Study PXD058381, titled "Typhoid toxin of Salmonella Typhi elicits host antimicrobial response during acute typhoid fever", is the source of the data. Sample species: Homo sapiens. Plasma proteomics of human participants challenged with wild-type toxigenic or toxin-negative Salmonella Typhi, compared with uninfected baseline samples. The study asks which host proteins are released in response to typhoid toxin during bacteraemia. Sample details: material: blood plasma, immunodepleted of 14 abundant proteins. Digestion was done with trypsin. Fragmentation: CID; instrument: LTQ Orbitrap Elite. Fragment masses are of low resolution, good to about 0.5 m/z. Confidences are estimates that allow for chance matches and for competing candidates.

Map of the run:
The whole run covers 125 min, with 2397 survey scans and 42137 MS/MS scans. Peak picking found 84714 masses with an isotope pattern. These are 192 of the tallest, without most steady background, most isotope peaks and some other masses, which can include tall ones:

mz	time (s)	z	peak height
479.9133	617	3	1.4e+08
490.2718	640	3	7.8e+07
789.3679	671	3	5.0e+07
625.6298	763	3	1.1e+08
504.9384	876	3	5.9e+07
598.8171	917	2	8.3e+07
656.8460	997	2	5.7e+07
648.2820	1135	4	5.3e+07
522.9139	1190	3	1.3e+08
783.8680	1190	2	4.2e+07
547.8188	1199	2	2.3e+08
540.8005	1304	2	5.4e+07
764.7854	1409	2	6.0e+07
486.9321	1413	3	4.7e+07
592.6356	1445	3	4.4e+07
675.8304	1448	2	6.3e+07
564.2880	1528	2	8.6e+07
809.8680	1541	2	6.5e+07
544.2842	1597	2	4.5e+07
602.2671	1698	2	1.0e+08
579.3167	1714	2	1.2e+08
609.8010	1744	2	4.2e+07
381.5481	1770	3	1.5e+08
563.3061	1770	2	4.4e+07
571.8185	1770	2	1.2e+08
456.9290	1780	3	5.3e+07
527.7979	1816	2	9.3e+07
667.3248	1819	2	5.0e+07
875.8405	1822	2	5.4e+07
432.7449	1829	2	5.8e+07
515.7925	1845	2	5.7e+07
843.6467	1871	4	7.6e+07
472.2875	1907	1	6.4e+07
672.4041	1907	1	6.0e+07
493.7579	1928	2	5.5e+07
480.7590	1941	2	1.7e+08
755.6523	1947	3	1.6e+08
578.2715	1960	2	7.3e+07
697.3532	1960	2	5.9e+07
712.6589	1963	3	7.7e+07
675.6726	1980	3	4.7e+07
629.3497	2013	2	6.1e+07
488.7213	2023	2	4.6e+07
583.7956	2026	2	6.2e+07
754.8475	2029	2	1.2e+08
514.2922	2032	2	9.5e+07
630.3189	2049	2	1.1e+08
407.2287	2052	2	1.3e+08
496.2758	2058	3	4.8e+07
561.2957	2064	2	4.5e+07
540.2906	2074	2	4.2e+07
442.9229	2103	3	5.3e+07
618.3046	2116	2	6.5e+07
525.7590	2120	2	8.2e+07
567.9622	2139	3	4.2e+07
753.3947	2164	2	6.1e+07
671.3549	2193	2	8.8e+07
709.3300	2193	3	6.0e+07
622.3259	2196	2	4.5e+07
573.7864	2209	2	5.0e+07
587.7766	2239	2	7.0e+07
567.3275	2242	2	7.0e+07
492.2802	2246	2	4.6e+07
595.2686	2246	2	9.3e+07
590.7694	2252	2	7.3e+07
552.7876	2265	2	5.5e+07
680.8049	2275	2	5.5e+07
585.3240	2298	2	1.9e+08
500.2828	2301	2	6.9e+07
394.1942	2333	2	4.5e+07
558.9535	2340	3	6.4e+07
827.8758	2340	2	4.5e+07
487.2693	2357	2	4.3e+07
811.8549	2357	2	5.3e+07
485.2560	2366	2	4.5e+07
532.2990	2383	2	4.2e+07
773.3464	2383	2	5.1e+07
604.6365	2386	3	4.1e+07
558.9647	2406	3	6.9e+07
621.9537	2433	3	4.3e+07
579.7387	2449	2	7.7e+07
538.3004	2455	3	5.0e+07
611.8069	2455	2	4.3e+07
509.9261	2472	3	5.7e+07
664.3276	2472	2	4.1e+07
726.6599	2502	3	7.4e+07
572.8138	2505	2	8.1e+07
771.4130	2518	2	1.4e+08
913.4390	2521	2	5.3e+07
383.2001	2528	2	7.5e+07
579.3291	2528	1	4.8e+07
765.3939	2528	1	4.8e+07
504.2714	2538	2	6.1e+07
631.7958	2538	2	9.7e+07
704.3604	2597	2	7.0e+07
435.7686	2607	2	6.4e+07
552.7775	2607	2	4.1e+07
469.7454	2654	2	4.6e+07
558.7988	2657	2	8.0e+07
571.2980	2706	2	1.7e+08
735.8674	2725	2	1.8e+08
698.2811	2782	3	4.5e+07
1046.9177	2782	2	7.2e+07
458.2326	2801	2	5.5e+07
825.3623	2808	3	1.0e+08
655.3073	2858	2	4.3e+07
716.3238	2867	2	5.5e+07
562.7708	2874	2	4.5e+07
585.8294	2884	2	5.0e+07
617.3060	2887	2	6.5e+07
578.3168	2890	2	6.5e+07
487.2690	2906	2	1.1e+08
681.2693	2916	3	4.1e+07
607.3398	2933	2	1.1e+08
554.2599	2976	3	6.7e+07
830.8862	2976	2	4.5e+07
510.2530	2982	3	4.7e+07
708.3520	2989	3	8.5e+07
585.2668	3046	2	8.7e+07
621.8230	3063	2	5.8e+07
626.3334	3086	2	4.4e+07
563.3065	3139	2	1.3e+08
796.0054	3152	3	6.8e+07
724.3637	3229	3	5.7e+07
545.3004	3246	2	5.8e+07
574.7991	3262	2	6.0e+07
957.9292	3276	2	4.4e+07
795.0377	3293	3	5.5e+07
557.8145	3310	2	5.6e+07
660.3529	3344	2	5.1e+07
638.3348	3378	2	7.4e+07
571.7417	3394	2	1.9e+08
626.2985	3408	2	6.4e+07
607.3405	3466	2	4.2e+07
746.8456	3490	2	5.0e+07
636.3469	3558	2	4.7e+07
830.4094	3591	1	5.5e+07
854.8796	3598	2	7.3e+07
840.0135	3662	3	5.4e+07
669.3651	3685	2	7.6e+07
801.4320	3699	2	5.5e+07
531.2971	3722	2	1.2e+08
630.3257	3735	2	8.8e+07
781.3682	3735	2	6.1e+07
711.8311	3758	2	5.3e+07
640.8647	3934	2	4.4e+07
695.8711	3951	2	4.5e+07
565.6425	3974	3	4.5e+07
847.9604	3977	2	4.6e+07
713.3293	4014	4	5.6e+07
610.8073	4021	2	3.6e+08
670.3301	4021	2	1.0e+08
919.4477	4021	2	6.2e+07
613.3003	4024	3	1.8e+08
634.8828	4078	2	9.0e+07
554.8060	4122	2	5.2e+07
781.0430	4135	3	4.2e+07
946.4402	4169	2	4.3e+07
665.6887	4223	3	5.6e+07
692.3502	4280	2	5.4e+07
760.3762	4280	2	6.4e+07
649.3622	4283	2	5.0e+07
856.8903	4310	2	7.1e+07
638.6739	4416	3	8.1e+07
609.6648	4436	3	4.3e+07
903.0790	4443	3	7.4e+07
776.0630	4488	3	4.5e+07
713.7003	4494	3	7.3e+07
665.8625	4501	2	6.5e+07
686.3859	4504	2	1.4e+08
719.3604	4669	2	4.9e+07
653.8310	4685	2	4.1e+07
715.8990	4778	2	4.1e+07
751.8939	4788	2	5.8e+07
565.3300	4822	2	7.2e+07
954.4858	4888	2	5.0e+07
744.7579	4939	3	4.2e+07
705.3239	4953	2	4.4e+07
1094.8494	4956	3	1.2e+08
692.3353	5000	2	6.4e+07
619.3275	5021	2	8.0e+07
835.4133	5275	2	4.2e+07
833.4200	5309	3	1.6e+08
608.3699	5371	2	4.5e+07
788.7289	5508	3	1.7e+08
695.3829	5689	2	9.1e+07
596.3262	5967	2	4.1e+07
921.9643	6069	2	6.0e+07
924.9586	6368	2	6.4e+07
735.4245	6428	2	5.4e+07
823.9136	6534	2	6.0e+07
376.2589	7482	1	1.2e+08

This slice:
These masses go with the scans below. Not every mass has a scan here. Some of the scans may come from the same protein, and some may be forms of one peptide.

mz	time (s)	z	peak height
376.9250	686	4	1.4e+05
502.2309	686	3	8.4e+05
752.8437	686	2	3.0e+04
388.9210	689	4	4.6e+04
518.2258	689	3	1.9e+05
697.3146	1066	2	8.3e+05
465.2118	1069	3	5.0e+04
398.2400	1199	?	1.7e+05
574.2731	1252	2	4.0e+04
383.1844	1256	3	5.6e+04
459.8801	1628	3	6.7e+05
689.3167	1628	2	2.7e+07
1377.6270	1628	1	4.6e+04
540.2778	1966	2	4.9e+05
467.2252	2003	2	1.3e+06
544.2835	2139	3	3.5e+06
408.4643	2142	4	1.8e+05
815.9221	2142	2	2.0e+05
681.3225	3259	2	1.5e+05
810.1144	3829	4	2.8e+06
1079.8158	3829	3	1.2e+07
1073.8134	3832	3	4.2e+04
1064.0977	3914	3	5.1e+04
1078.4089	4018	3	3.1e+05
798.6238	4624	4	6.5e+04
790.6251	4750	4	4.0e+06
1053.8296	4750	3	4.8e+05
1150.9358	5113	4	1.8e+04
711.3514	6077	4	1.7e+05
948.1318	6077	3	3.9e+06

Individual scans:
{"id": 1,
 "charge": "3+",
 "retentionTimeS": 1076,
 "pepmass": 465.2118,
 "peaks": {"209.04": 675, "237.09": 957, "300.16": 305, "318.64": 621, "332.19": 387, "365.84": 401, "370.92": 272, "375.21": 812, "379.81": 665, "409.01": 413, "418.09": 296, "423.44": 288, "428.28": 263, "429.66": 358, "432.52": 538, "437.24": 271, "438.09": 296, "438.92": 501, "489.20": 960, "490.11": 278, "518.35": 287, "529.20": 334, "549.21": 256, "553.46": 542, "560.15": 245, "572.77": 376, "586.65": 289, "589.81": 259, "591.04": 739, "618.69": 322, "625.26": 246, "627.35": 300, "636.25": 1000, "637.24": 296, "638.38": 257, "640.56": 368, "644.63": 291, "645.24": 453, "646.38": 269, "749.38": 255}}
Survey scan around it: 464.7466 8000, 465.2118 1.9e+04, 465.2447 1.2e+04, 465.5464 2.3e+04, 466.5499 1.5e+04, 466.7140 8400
Leading candidate: EQQC(+57.02)VIM(+15.99)AENR
Match confidence: very likely, 90%
Protein: Plasminogen (PLG, P00747) (or a close relative)
Peak annotations: 318.64 [y5(2+)], 370.92 [b6-18(2+)], 375.21 [y6(2+)], 379.81 [b6(2+)], 418.09 [y3], 489.20 [y4], 490.11 [y4 isotope], 553.46 [b9(2+)], 636.25 [y5], 637.24 [y5 isotope], 645.24 [b5], 749.38 [y6]

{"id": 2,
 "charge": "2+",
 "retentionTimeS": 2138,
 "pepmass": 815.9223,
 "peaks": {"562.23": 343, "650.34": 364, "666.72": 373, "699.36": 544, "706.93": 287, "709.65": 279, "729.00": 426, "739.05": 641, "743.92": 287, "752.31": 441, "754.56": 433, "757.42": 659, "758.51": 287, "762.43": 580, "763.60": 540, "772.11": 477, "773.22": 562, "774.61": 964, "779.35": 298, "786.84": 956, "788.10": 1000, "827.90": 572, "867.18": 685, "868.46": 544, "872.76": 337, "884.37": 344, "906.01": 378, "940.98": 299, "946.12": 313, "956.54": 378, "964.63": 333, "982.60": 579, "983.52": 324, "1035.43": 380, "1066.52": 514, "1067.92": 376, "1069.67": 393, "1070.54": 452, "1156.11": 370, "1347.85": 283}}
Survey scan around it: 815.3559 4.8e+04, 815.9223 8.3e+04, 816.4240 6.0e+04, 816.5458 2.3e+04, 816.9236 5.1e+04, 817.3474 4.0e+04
Leading candidate: TLYALSHAVNNYHK
Match confidence: near certain, 98%
Protein: Apolipoprotein B-100 (APOB, P04114)
Peak annotations: 774.61 [y6], 956.54 [b9], 982.60 [y8], 983.52 [y8 isotope], 1069.67 [y9], 1070.54 [b10], 1347.85 [b12]

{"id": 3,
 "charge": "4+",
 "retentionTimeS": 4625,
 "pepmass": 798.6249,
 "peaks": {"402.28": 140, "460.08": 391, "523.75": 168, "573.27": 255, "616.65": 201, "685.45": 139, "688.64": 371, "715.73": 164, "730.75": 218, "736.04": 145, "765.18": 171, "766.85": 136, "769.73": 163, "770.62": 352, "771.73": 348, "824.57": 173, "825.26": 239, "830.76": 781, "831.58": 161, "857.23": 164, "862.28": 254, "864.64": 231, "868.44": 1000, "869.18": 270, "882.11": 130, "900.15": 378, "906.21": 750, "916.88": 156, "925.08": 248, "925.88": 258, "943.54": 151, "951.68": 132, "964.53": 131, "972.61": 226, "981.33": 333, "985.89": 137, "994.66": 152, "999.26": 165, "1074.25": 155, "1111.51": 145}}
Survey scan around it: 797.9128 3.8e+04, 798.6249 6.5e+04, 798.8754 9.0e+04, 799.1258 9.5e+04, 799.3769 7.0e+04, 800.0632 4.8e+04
Leading candidate: QGYQLIEGNQVLHSFTAVC(+57.02)QDDGTW(+31.99)HR
Match confidence: long shot, 30%
Protein: Complement C1r subcomponent (C1R, P00736), if the peptide is right
Peak annotations: 402.28 [y6(2+)], 460.08 [y7(2+) or b4-17], 523.75 [y8(2+)], 573.27 [b5-17], 685.45 [b6-18], 688.64 [y5 or y11(2+)], 830.76 [y21(3+)], 868.44 [y22(3+)], 906.21 [y23(3+)], 925.08 [y15(2+)], 972.61 [y16-18(2+)], 981.33 [y16(2+)]

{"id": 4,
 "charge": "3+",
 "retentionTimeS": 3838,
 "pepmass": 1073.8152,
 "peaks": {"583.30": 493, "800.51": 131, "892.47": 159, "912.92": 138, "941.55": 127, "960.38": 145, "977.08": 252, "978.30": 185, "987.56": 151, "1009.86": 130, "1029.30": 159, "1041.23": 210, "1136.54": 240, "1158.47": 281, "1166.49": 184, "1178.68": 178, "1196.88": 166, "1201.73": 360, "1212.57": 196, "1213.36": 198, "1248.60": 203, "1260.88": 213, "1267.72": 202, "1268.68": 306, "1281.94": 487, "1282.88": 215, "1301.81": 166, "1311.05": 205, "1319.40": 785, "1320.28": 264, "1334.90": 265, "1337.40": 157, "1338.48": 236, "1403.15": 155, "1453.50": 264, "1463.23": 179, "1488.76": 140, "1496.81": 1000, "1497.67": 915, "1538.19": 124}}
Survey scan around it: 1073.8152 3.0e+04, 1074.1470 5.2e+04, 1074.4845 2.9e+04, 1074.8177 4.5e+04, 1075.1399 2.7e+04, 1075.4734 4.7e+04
Leading candidate: VQSTELC(+57.02)AGHLAGGTD(-18.01)SC(+57.02)QGDSGGPLVC(+57.02)FEK
Match confidence: long shot, 15%
Runners-up: VQSTELC(+57.02)AGHLAGGT(-18.01)DSC(+57.02)QGDSGGPLVC(+57.02)FEK, long shot, 10%; VQSTELC(+57.02)AGHLAGGTDS(-18.01)C(+57.02)QGDSGGPLVC(+57.02)FEK, long shot, 5%; VQSTELC(+57.02)AGHLAGGTDSC(+57.02)QGD(-18.01)SGGPLVC(+57.02)FEK, long shot, 5%
The fragments leave the site open.
Protein: Plasminogen (PLG, P00747), if the peptide is right
Peak annotations for the first candidate: 583.30 [y4], 800.51 [b7-18], 892.47 [y7], 977.08 [y19(2+)], 1166.49 [y23(2+)], 1178.68 [b11-18], 1201.73 [y24(2+)], 1213.36 [b25(2+)], 1248.60 [y12-17], 1267.72 [b12], 1281.94 [y25(2+)], 1319.40 [b27(2+)], 1338.48 [y26(2+)], 1453.50 [y28(2+)], 1496.81 [y29(2+)]

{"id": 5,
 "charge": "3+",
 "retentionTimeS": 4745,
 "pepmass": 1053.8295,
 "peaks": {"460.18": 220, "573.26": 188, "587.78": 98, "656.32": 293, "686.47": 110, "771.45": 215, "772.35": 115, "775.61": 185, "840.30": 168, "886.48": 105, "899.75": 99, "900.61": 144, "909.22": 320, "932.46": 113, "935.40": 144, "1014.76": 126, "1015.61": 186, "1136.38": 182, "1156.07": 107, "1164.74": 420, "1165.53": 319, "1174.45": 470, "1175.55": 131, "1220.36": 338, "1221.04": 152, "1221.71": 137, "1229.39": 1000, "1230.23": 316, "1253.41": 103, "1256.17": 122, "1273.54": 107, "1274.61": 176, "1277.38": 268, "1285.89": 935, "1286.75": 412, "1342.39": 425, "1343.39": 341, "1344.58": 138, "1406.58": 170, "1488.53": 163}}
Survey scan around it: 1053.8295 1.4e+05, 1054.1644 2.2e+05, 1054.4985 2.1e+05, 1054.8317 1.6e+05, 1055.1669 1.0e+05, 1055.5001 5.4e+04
Leading candidate: QGYQLIEGNQVLHSFTAVC(+57.02)QDDGTWHR
Match confidence: near certain, 99%
Protein: Complement C1r subcomponent (C1R, P00736)
Peak annotations: 460.18 [b4-17], 573.26 [b5-17], 587.78 [y9(2+)], 656.32 [y5], 686.47 [b6-17], 771.45 [y6], 772.35 [y6 isotope], 775.61 [b14-18(2+)], 840.30 [y14(2+)], 886.48 [y7], 909.22 [y15(2+)], 935.40 [b17-17(2+) or b17-18(2+)], 1014.76 [y17(2+) or y8], 1136.38 [y19(2+)], 1164.74 [y20(2+)], 1174.45 [y9], 1175.55 [y9 isotope], 1229.39 [y21(2+)], 1273.54 [y10], 1285.89 [y22(2+)], 1342.39 [y23(2+)], 1406.58 [y24(2+)]

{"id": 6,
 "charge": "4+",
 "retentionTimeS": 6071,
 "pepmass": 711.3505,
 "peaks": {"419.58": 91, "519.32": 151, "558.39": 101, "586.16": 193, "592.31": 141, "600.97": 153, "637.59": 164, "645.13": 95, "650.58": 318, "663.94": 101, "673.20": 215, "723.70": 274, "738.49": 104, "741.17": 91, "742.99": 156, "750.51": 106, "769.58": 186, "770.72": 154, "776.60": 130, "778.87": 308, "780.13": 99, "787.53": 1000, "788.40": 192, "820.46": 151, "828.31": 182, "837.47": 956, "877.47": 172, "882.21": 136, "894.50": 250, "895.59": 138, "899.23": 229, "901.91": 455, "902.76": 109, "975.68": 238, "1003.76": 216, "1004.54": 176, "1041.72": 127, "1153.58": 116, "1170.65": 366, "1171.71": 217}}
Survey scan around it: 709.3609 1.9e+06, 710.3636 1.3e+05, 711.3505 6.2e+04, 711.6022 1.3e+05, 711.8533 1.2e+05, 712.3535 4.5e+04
Leading candidate: VPANLENVGFEVQTAEDDLKTDFYK
Match confidence: very likely, 90%
Protein: Complement component C6 (C6, P13671)
Peak annotations: 637.59 [y10(2+)], 650.58 [y16(3+)], 673.20 [y5], 723.70 [y12(2+)], 738.49 [b7], 776.60 [b15-18(2+)], 787.53 [y13(2+)], 820.46 [b8-17], 837.47 [b8], 877.47 [b9-17], 894.50 [b9], 895.59 [b9 isotope], 901.91 [y15(2+)], 1003.76 [y17(2+)], 1041.72 [b10], 1153.58 [b11-17], 1170.65 [b11], 1171.71 [b11 isotope]

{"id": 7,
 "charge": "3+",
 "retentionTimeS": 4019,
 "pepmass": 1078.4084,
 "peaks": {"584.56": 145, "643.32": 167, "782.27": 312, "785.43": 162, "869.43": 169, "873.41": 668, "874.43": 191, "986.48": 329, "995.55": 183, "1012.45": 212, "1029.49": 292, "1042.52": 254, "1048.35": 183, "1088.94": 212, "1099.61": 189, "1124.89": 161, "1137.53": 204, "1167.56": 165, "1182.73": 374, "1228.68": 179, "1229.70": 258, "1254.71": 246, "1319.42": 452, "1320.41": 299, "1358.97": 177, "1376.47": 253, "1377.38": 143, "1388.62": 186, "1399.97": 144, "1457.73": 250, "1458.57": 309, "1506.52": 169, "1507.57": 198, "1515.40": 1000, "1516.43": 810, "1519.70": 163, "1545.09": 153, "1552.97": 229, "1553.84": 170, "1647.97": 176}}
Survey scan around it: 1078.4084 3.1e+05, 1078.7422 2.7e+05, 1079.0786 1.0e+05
Leading candidate: RYDYC(+57.02)DILEC(+57.02)EEEC(+57.02)MHC(+57.02)SGENYDGK isolated at M+1
Match confidence: toss-up, 55%
Protein: Plasminogen (PLG, P00747), if the peptide is right
Peak annotations: 782.27 [y7], 869.43 [y8], 873.41 [b6], 874.43 [b6 isotope], 986.48 [b7], 1012.45 [y9-17], 1029.49 [y9], 1099.61 [b8], 1182.73 [b17(2+)], 1228.68 [b9], 1254.71 [b19(2+)], 1319.42 [b20(2+)], 1376.47 [b21(2+)], 1388.62 [b10], 1399.97 [y22(2+)], 1457.73 [b22(2+) or y12], 1515.40 [b23(2+)]

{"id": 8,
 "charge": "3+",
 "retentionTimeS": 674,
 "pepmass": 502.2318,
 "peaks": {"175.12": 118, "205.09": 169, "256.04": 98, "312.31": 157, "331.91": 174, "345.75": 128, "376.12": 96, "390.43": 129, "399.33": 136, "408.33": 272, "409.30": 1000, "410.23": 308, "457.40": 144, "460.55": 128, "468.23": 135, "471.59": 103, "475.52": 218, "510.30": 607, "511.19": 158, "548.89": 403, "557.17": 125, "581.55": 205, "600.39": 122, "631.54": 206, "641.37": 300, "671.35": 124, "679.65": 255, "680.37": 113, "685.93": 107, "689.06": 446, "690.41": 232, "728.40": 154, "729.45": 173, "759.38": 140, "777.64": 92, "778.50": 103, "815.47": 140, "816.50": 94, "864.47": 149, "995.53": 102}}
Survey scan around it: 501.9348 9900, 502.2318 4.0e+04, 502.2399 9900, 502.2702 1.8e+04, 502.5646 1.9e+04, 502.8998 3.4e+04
Leading candidate: KC(+57.02)QSWSSMTPHR
Match confidence: near certain, 99%
Protein: Plasminogen (PLG, P00747)
Peak annotations: 175.12 [y1], 312.31 [y2], 345.75 [b5(2+)], 399.33 [b3-18 or y7-18(2+)], 408.33 [y7(2+)], 409.30 [y3], 410.23 [y3 isotope], 510.30 [y4], 511.19 [y4 isotope], 548.89 [b9(2+)], 641.37 [y5], 689.06 [y11(2+)], 690.41 [b5], 728.40 [y6], 759.38 [b6-18], 815.47 [y7], 816.50 [y7 isotope], 864.47 [b7], 995.53 [b8]

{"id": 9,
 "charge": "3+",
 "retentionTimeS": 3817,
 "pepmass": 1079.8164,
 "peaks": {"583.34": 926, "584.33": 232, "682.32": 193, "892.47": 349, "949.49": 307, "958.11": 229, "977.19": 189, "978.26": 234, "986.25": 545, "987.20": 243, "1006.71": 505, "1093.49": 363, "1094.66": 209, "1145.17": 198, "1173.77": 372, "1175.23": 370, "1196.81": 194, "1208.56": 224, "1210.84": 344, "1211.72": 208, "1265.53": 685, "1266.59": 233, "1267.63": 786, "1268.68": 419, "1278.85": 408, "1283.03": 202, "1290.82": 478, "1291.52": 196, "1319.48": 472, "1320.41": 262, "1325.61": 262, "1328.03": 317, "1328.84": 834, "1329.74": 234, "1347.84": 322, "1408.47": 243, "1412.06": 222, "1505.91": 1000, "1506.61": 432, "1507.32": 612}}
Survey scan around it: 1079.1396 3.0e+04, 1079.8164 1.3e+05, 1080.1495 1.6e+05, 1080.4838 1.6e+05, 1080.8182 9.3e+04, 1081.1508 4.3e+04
Leading candidate: VQSTELC(+57.02)AGHLAGGTDSC(+57.02)QGDSGGPLVC(+57.02)FEK
Match confidence: near certain, 99%
Protein: Plasminogen (PLG, P00747)
Peak annotations: 583.34 [y4], 584.33 [y4 isotope], 682.32 [y5], 892.47 [y7], 949.49 [y8], 986.25 [y19(2+)], 1006.71 [y9], 1093.49 [y10], 1094.66 [y10 isotope], 1145.17 [b23(2+)], 1173.77 [b24(2+)], 1175.23 [y23(2+)], 1196.81 [b11], 1208.56 [y11], 1210.84 [y24(2+)], 1265.53 [y12], 1266.59 [y12 isotope], 1267.63 [b12], 1268.68 [b12 isotope], 1278.85 [b26(2+)], 1290.82 [y25(2+)], 1328.03 [b27(2+)], 1408.47 [b28(2+)], 1412.06 [y27(2+)], 1505.91 [y29(2+)]

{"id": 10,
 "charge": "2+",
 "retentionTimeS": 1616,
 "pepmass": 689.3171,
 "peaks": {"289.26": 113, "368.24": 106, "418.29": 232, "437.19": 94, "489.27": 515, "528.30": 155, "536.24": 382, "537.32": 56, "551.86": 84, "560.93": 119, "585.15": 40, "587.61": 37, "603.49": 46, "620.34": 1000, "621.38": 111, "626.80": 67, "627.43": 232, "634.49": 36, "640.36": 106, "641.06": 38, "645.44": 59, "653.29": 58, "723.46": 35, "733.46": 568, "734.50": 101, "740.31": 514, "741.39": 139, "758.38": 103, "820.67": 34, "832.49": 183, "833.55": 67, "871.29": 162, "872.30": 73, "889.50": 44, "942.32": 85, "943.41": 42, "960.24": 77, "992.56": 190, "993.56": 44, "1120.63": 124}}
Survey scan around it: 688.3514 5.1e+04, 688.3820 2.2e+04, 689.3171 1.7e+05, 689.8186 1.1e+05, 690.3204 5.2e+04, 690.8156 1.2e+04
Compared with scan 1, the neutral mass is about 15.99 Da lighter. The peaks in common include scan 1's b5, y3 and y4. Moved by the same mass: scan 1's y5 to 620.34, y6 to 733.46.
Leading candidate: EQQC(+57.02)VIMAENR
Match confidence: near certain, 99%
Protein: Plasminogen (PLG, P00747) (or a close relative)
Peak annotations: 289.26 [y2], 368.24 [b3-18], 418.29 [y3], 489.27 [y4], 528.30 [b4-18], 551.86 [y9-18(2+)], 560.93 [y9(2+)], 620.34 [y5], 621.38 [y5 isotope], 627.43 [b5-18], 645.44 [b5], 733.46 [y6], 734.50 [y6 isotope], 740.31 [b6-18], 758.38 [b6], 832.49 [y7], 833.55 [y7 isotope], 889.50 [b7], 992.56 [y8], 993.56 [y8 isotope], 1120.63 [y9]

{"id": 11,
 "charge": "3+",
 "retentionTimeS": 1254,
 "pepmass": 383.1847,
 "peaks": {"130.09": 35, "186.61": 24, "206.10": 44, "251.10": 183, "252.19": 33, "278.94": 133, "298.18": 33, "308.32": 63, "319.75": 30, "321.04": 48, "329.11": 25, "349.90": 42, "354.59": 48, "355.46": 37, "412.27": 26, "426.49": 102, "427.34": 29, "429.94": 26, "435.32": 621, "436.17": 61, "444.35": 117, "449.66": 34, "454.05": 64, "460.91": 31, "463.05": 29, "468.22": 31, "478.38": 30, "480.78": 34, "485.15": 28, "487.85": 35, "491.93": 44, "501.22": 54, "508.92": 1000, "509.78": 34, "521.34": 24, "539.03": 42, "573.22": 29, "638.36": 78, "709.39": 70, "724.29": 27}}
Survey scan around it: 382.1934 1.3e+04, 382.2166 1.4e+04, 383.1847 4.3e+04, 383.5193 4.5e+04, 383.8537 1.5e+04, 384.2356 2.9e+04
Leading candidate: MFC(+57.02)AGHPSLK
Match confidence: near certain, 99%
Protein: Complement C1r subcomponent (C1R, P00736)
Peak annotations: 251.10 [a2], 278.94 [b2], 319.75 [y6(2+)], 435.32 [y8(2+)], 444.35 [y4], 501.22 [b9(2+)], 508.92 [y9(2+)], 638.36 [y6], 709.39 [y7]

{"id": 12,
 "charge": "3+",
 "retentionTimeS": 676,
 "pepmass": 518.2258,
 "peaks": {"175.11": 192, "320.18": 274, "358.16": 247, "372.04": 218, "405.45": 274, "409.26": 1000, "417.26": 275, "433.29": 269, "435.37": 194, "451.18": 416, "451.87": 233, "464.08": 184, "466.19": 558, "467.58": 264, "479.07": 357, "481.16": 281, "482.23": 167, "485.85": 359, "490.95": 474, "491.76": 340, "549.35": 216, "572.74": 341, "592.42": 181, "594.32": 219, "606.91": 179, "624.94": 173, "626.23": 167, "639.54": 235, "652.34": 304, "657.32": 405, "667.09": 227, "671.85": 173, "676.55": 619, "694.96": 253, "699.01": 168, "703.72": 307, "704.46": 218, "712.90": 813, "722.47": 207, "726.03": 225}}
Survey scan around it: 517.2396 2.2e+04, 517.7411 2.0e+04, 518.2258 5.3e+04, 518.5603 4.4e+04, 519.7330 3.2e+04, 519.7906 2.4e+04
Against scan 8, the neutral mass is about 47.98 Da heavier. Shared peaks include scan 8's y1 and y3. Moved by the same mass, divided by the ion's charge: scan 8's b9(2+) to 572.74, y11(2+) to 712.90.
Leading candidate: KC(+57.02)QSW(+31.99)SSM(+15.99)TPHR
Match confidence: very likely, 85%
Protein: Plasminogen (PLG, P00747)
Peak annotations: 175.11 [y1], 405.45 [b6(2+)], 409.26 [y3], 417.26 [b3], 572.74 [b9(2+)], 657.32 [y5], 712.90 [y11(2+)], 722.47 [b5]

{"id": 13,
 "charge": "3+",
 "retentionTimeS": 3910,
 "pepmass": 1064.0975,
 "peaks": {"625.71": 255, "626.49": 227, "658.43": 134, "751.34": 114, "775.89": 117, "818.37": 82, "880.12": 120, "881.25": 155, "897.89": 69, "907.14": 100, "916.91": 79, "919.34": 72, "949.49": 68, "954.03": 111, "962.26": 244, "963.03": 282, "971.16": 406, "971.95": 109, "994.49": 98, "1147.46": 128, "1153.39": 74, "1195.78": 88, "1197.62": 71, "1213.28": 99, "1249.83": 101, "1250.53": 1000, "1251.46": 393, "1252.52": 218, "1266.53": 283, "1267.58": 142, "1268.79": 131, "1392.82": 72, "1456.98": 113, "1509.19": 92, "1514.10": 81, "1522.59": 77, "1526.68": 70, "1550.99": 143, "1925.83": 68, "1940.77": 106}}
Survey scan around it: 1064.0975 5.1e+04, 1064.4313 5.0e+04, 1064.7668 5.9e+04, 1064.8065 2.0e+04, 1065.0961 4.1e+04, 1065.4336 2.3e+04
Leading candidate: RQEEDC(+57.02)TFSIMENN(+0.98)GQPC(+57.02)INDDEEMK
Match confidence: likely, 80%
Runners-up: RQEEDC(+57.02)TFSIMEN(+0.98)NGQPC(+57.02)INDDEEMK, long shot, 5%; RQEEDC(+57.02)TFSIMENNGQ(+0.98)PC(+57.02)INDDEEMK, long shot, 5%
The fragments leave the site open.
Protein: Complement component C6 (C6, P13671)
Peak annotations for the first candidate: 625.71 [y10(2+)], 658.43 [b5], 775.89 [y13(2+)], 818.37 [b6], 880.12 [y7], 907.14 [b15(2+)], 919.34 [b7], 954.03 [y16-18(2+)], 963.03 [y16(2+)], 971.16 [b16(2+)], 1147.46 [b19-17(2+) or b19-18(2+)], 1213.28 [b20(2+)], 1250.53 [y10], 1251.46 [y10 isotope], 1266.53 [b10], 1267.58 [b10 isotope], 1392.82 [b23(2+)], 1456.98 [b24(2+)], 1522.59 [b25(2+)], 1526.68 [b12], 1940.77 [b16]

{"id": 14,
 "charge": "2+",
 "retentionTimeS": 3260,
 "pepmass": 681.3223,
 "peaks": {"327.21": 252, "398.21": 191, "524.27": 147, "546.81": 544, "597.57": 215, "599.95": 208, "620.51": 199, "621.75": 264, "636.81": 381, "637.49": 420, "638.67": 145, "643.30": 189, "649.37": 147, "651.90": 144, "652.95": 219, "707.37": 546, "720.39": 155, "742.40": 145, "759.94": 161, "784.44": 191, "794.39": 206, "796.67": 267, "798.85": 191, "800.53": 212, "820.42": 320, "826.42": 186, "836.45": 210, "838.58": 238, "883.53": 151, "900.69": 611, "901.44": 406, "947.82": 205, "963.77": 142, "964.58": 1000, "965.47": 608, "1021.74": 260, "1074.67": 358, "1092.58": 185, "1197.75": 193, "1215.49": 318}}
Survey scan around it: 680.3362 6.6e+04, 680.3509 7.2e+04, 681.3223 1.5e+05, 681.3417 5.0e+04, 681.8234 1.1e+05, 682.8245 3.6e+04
Leading candidate: (+27.99)-QLGAGSIEEC(+57.02)AAK
Match confidence: very likely, 90%
Protein: Plasminogen (PLG, P00747)
Peak annotations: 327.21 [b3], 398.21 [b4], 524.27 [b6-18], 546.81 [y11(2+)], 707.37 [y6], 784.44 [b8], 820.42 [y7], 964.58 [y9], 965.47 [y9 isotope], 1092.58 [y11], 1215.49 [b12]

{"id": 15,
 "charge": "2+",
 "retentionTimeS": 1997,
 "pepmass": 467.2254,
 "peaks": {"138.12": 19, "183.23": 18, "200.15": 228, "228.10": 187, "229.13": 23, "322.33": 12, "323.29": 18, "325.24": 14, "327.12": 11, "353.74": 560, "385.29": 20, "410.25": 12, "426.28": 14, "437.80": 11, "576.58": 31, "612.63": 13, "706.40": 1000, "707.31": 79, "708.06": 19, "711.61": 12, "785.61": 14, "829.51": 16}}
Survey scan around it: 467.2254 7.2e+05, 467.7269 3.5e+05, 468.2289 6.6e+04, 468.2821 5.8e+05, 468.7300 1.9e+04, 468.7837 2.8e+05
Leading candidate: NLPN(+0.98)GDFR
Match confidence: very likely, 90%
Protein: Complement C1r subcomponent (C1R, P00736)
Peak annotations: 200.15 [a2], 228.10 [b2], 353.74 [y6(2+)], 706.40 [y6], 707.31 [y6 isotope]

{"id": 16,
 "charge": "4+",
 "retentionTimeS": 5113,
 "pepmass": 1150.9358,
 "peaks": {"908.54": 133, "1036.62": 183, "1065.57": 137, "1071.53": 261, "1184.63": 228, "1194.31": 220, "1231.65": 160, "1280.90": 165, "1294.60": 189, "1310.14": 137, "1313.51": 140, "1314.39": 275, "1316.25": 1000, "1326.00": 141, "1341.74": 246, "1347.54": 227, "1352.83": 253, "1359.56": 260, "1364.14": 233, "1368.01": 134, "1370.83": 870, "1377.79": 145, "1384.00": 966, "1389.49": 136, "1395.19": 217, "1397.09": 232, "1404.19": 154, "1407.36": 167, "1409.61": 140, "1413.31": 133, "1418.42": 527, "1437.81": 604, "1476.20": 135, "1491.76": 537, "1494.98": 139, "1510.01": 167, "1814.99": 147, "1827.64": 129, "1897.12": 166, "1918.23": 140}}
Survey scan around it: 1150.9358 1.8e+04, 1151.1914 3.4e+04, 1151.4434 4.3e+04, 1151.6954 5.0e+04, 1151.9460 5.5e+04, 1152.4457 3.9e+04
Leading candidate: (-17.03)-QSGSEC(+57.02)IC(+57.02)M(+15.99)SPEEDC(+57.02)SHHSEDLC(+57.02)VFDTDSNDYFTSPAC(+57.02)K
Match confidence: toss-up, 60%
Protein: Complement component C6 (C6, P13671), if the peptide is right
Peak annotations: 1036.62 [y26(3+)], 1071.53 [y9-17], 1231.65 [b21(2+)], 1347.54 [b12-18 or b34(3+)], 1364.14 [y23-18(2+)], 1368.01 [b23(2+)], 1814.99 [b31(2+)]

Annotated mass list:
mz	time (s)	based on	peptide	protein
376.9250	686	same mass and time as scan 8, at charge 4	KC(+57.02)QSWSSMTPHR	PLG
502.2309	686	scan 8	KC(+57.02)QSWSSMTPHR	PLG
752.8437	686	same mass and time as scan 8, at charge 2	KC(+57.02)QSWSSMTPHR	PLG
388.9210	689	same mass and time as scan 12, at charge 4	KC(+57.02)QSW(+31.99)SSM(+15.99)TPHR	PLG
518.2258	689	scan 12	KC(+57.02)QSW(+31.99)SSM(+15.99)TPHR	PLG
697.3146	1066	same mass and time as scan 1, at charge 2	EQQC(+57.02)VIM(+15.99)AENR	PLG (or a close relative)
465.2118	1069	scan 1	EQQC(+57.02)VIM(+15.99)AENR	PLG (or a close relative)
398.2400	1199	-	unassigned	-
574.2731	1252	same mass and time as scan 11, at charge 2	MFC(+57.02)AGHPSLK	C1R
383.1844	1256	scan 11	MFC(+57.02)AGHPSLK	C1R
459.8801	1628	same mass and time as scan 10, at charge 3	EQQC(+57.02)VIMAENR	PLG (or a close relative)
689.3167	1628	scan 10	EQQC(+57.02)VIMAENR	PLG (or a close relative)
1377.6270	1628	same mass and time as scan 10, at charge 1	EQQC(+57.02)VIMAENR	PLG (or a close relative)
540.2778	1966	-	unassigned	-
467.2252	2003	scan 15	NLPN(+0.98)GDFR	C1R
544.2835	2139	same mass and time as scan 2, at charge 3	TLYALSHAVNNYHK	APOB
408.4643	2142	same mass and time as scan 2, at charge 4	TLYALSHAVNNYHK	APOB
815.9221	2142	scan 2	TLYALSHAVNNYHK	APOB
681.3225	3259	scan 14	(+27.99)-QLGAGSIEEC(+57.02)AAK	PLG
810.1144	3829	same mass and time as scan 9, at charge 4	VQSTELC(+57.02)AGHLAGGTDSC(+57.02)QGDSGGPLVC(+57.02)FEK	PLG
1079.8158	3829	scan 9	VQSTELC(+57.02)AGHLAGGTDSC(+57.02)QGDSGGPLVC(+57.02)FEK	PLG
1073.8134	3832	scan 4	VQSTELC(+57.02)AGHLAGGTD(-18.01)SC(+57.02)QGDSGGPLVC(+57.02)FEK (only a guess)	PLG, if the peptide is right
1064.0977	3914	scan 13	RQEEDC(+57.02)TFSIMENN(+0.98)GQPC(+57.02)INDDEEMK (site uncertain)	C6
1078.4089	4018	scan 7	RYDYC(+57.02)DILEC(+57.02)EEEC(+57.02)MHC(+57.02)SGENYDGK isolated at M+1 (uncertain)	PLG, if the peptide is right
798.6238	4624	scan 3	QGYQLIEGNQVLHSFTAVC(+57.02)QDDGTW(+31.99)HR (only a guess)	C1R, if the peptide is right
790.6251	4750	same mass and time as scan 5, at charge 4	QGYQLIEGNQVLHSFTAVC(+57.02)QDDGTWHR	C1R
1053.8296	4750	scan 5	QGYQLIEGNQVLHSFTAVC(+57.02)QDDGTWHR	C1R
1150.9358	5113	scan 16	(-17.03)-QSGSEC(+57.02)IC(+57.02)M(+15.99)SPEEDC(+57.02)SHHSEDLC(+57.02)VFDTDSNDYFTSPAC(+57.02)K (uncertain)	C6, if the peptide is right
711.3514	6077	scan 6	VPANLENVGFEVQTAEDDLKTDFYK	C6
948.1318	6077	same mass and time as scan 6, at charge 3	VPANLENVGFEVQTAEDDLKTDFYK	C6

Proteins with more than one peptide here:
- Scans 1, 8, 9, 10, 12 and 14: 4 peptides of Plasminogen (PLG, P00747). These scans cover residues 40-52, 70-80, 397-408 and 739-769 of its 810 residues. 1 of the peptides could also come from a close relative. Scans 4 and 7 may belong here too.
- Scans 5, 11 and 15: 3 peptides of Complement C1r subcomponent (C1R, P00736). These scans cover residues 340-366, 381-388 and 637-646 of its 705 residues. Scan 3 may belong here too.
- Scans 6 and 13: 2 peptides of Complement component C6 (C6, P13671). These scans cover residues 232-256 and 606-631 of its 934 residues. Scan 16 may belong here too.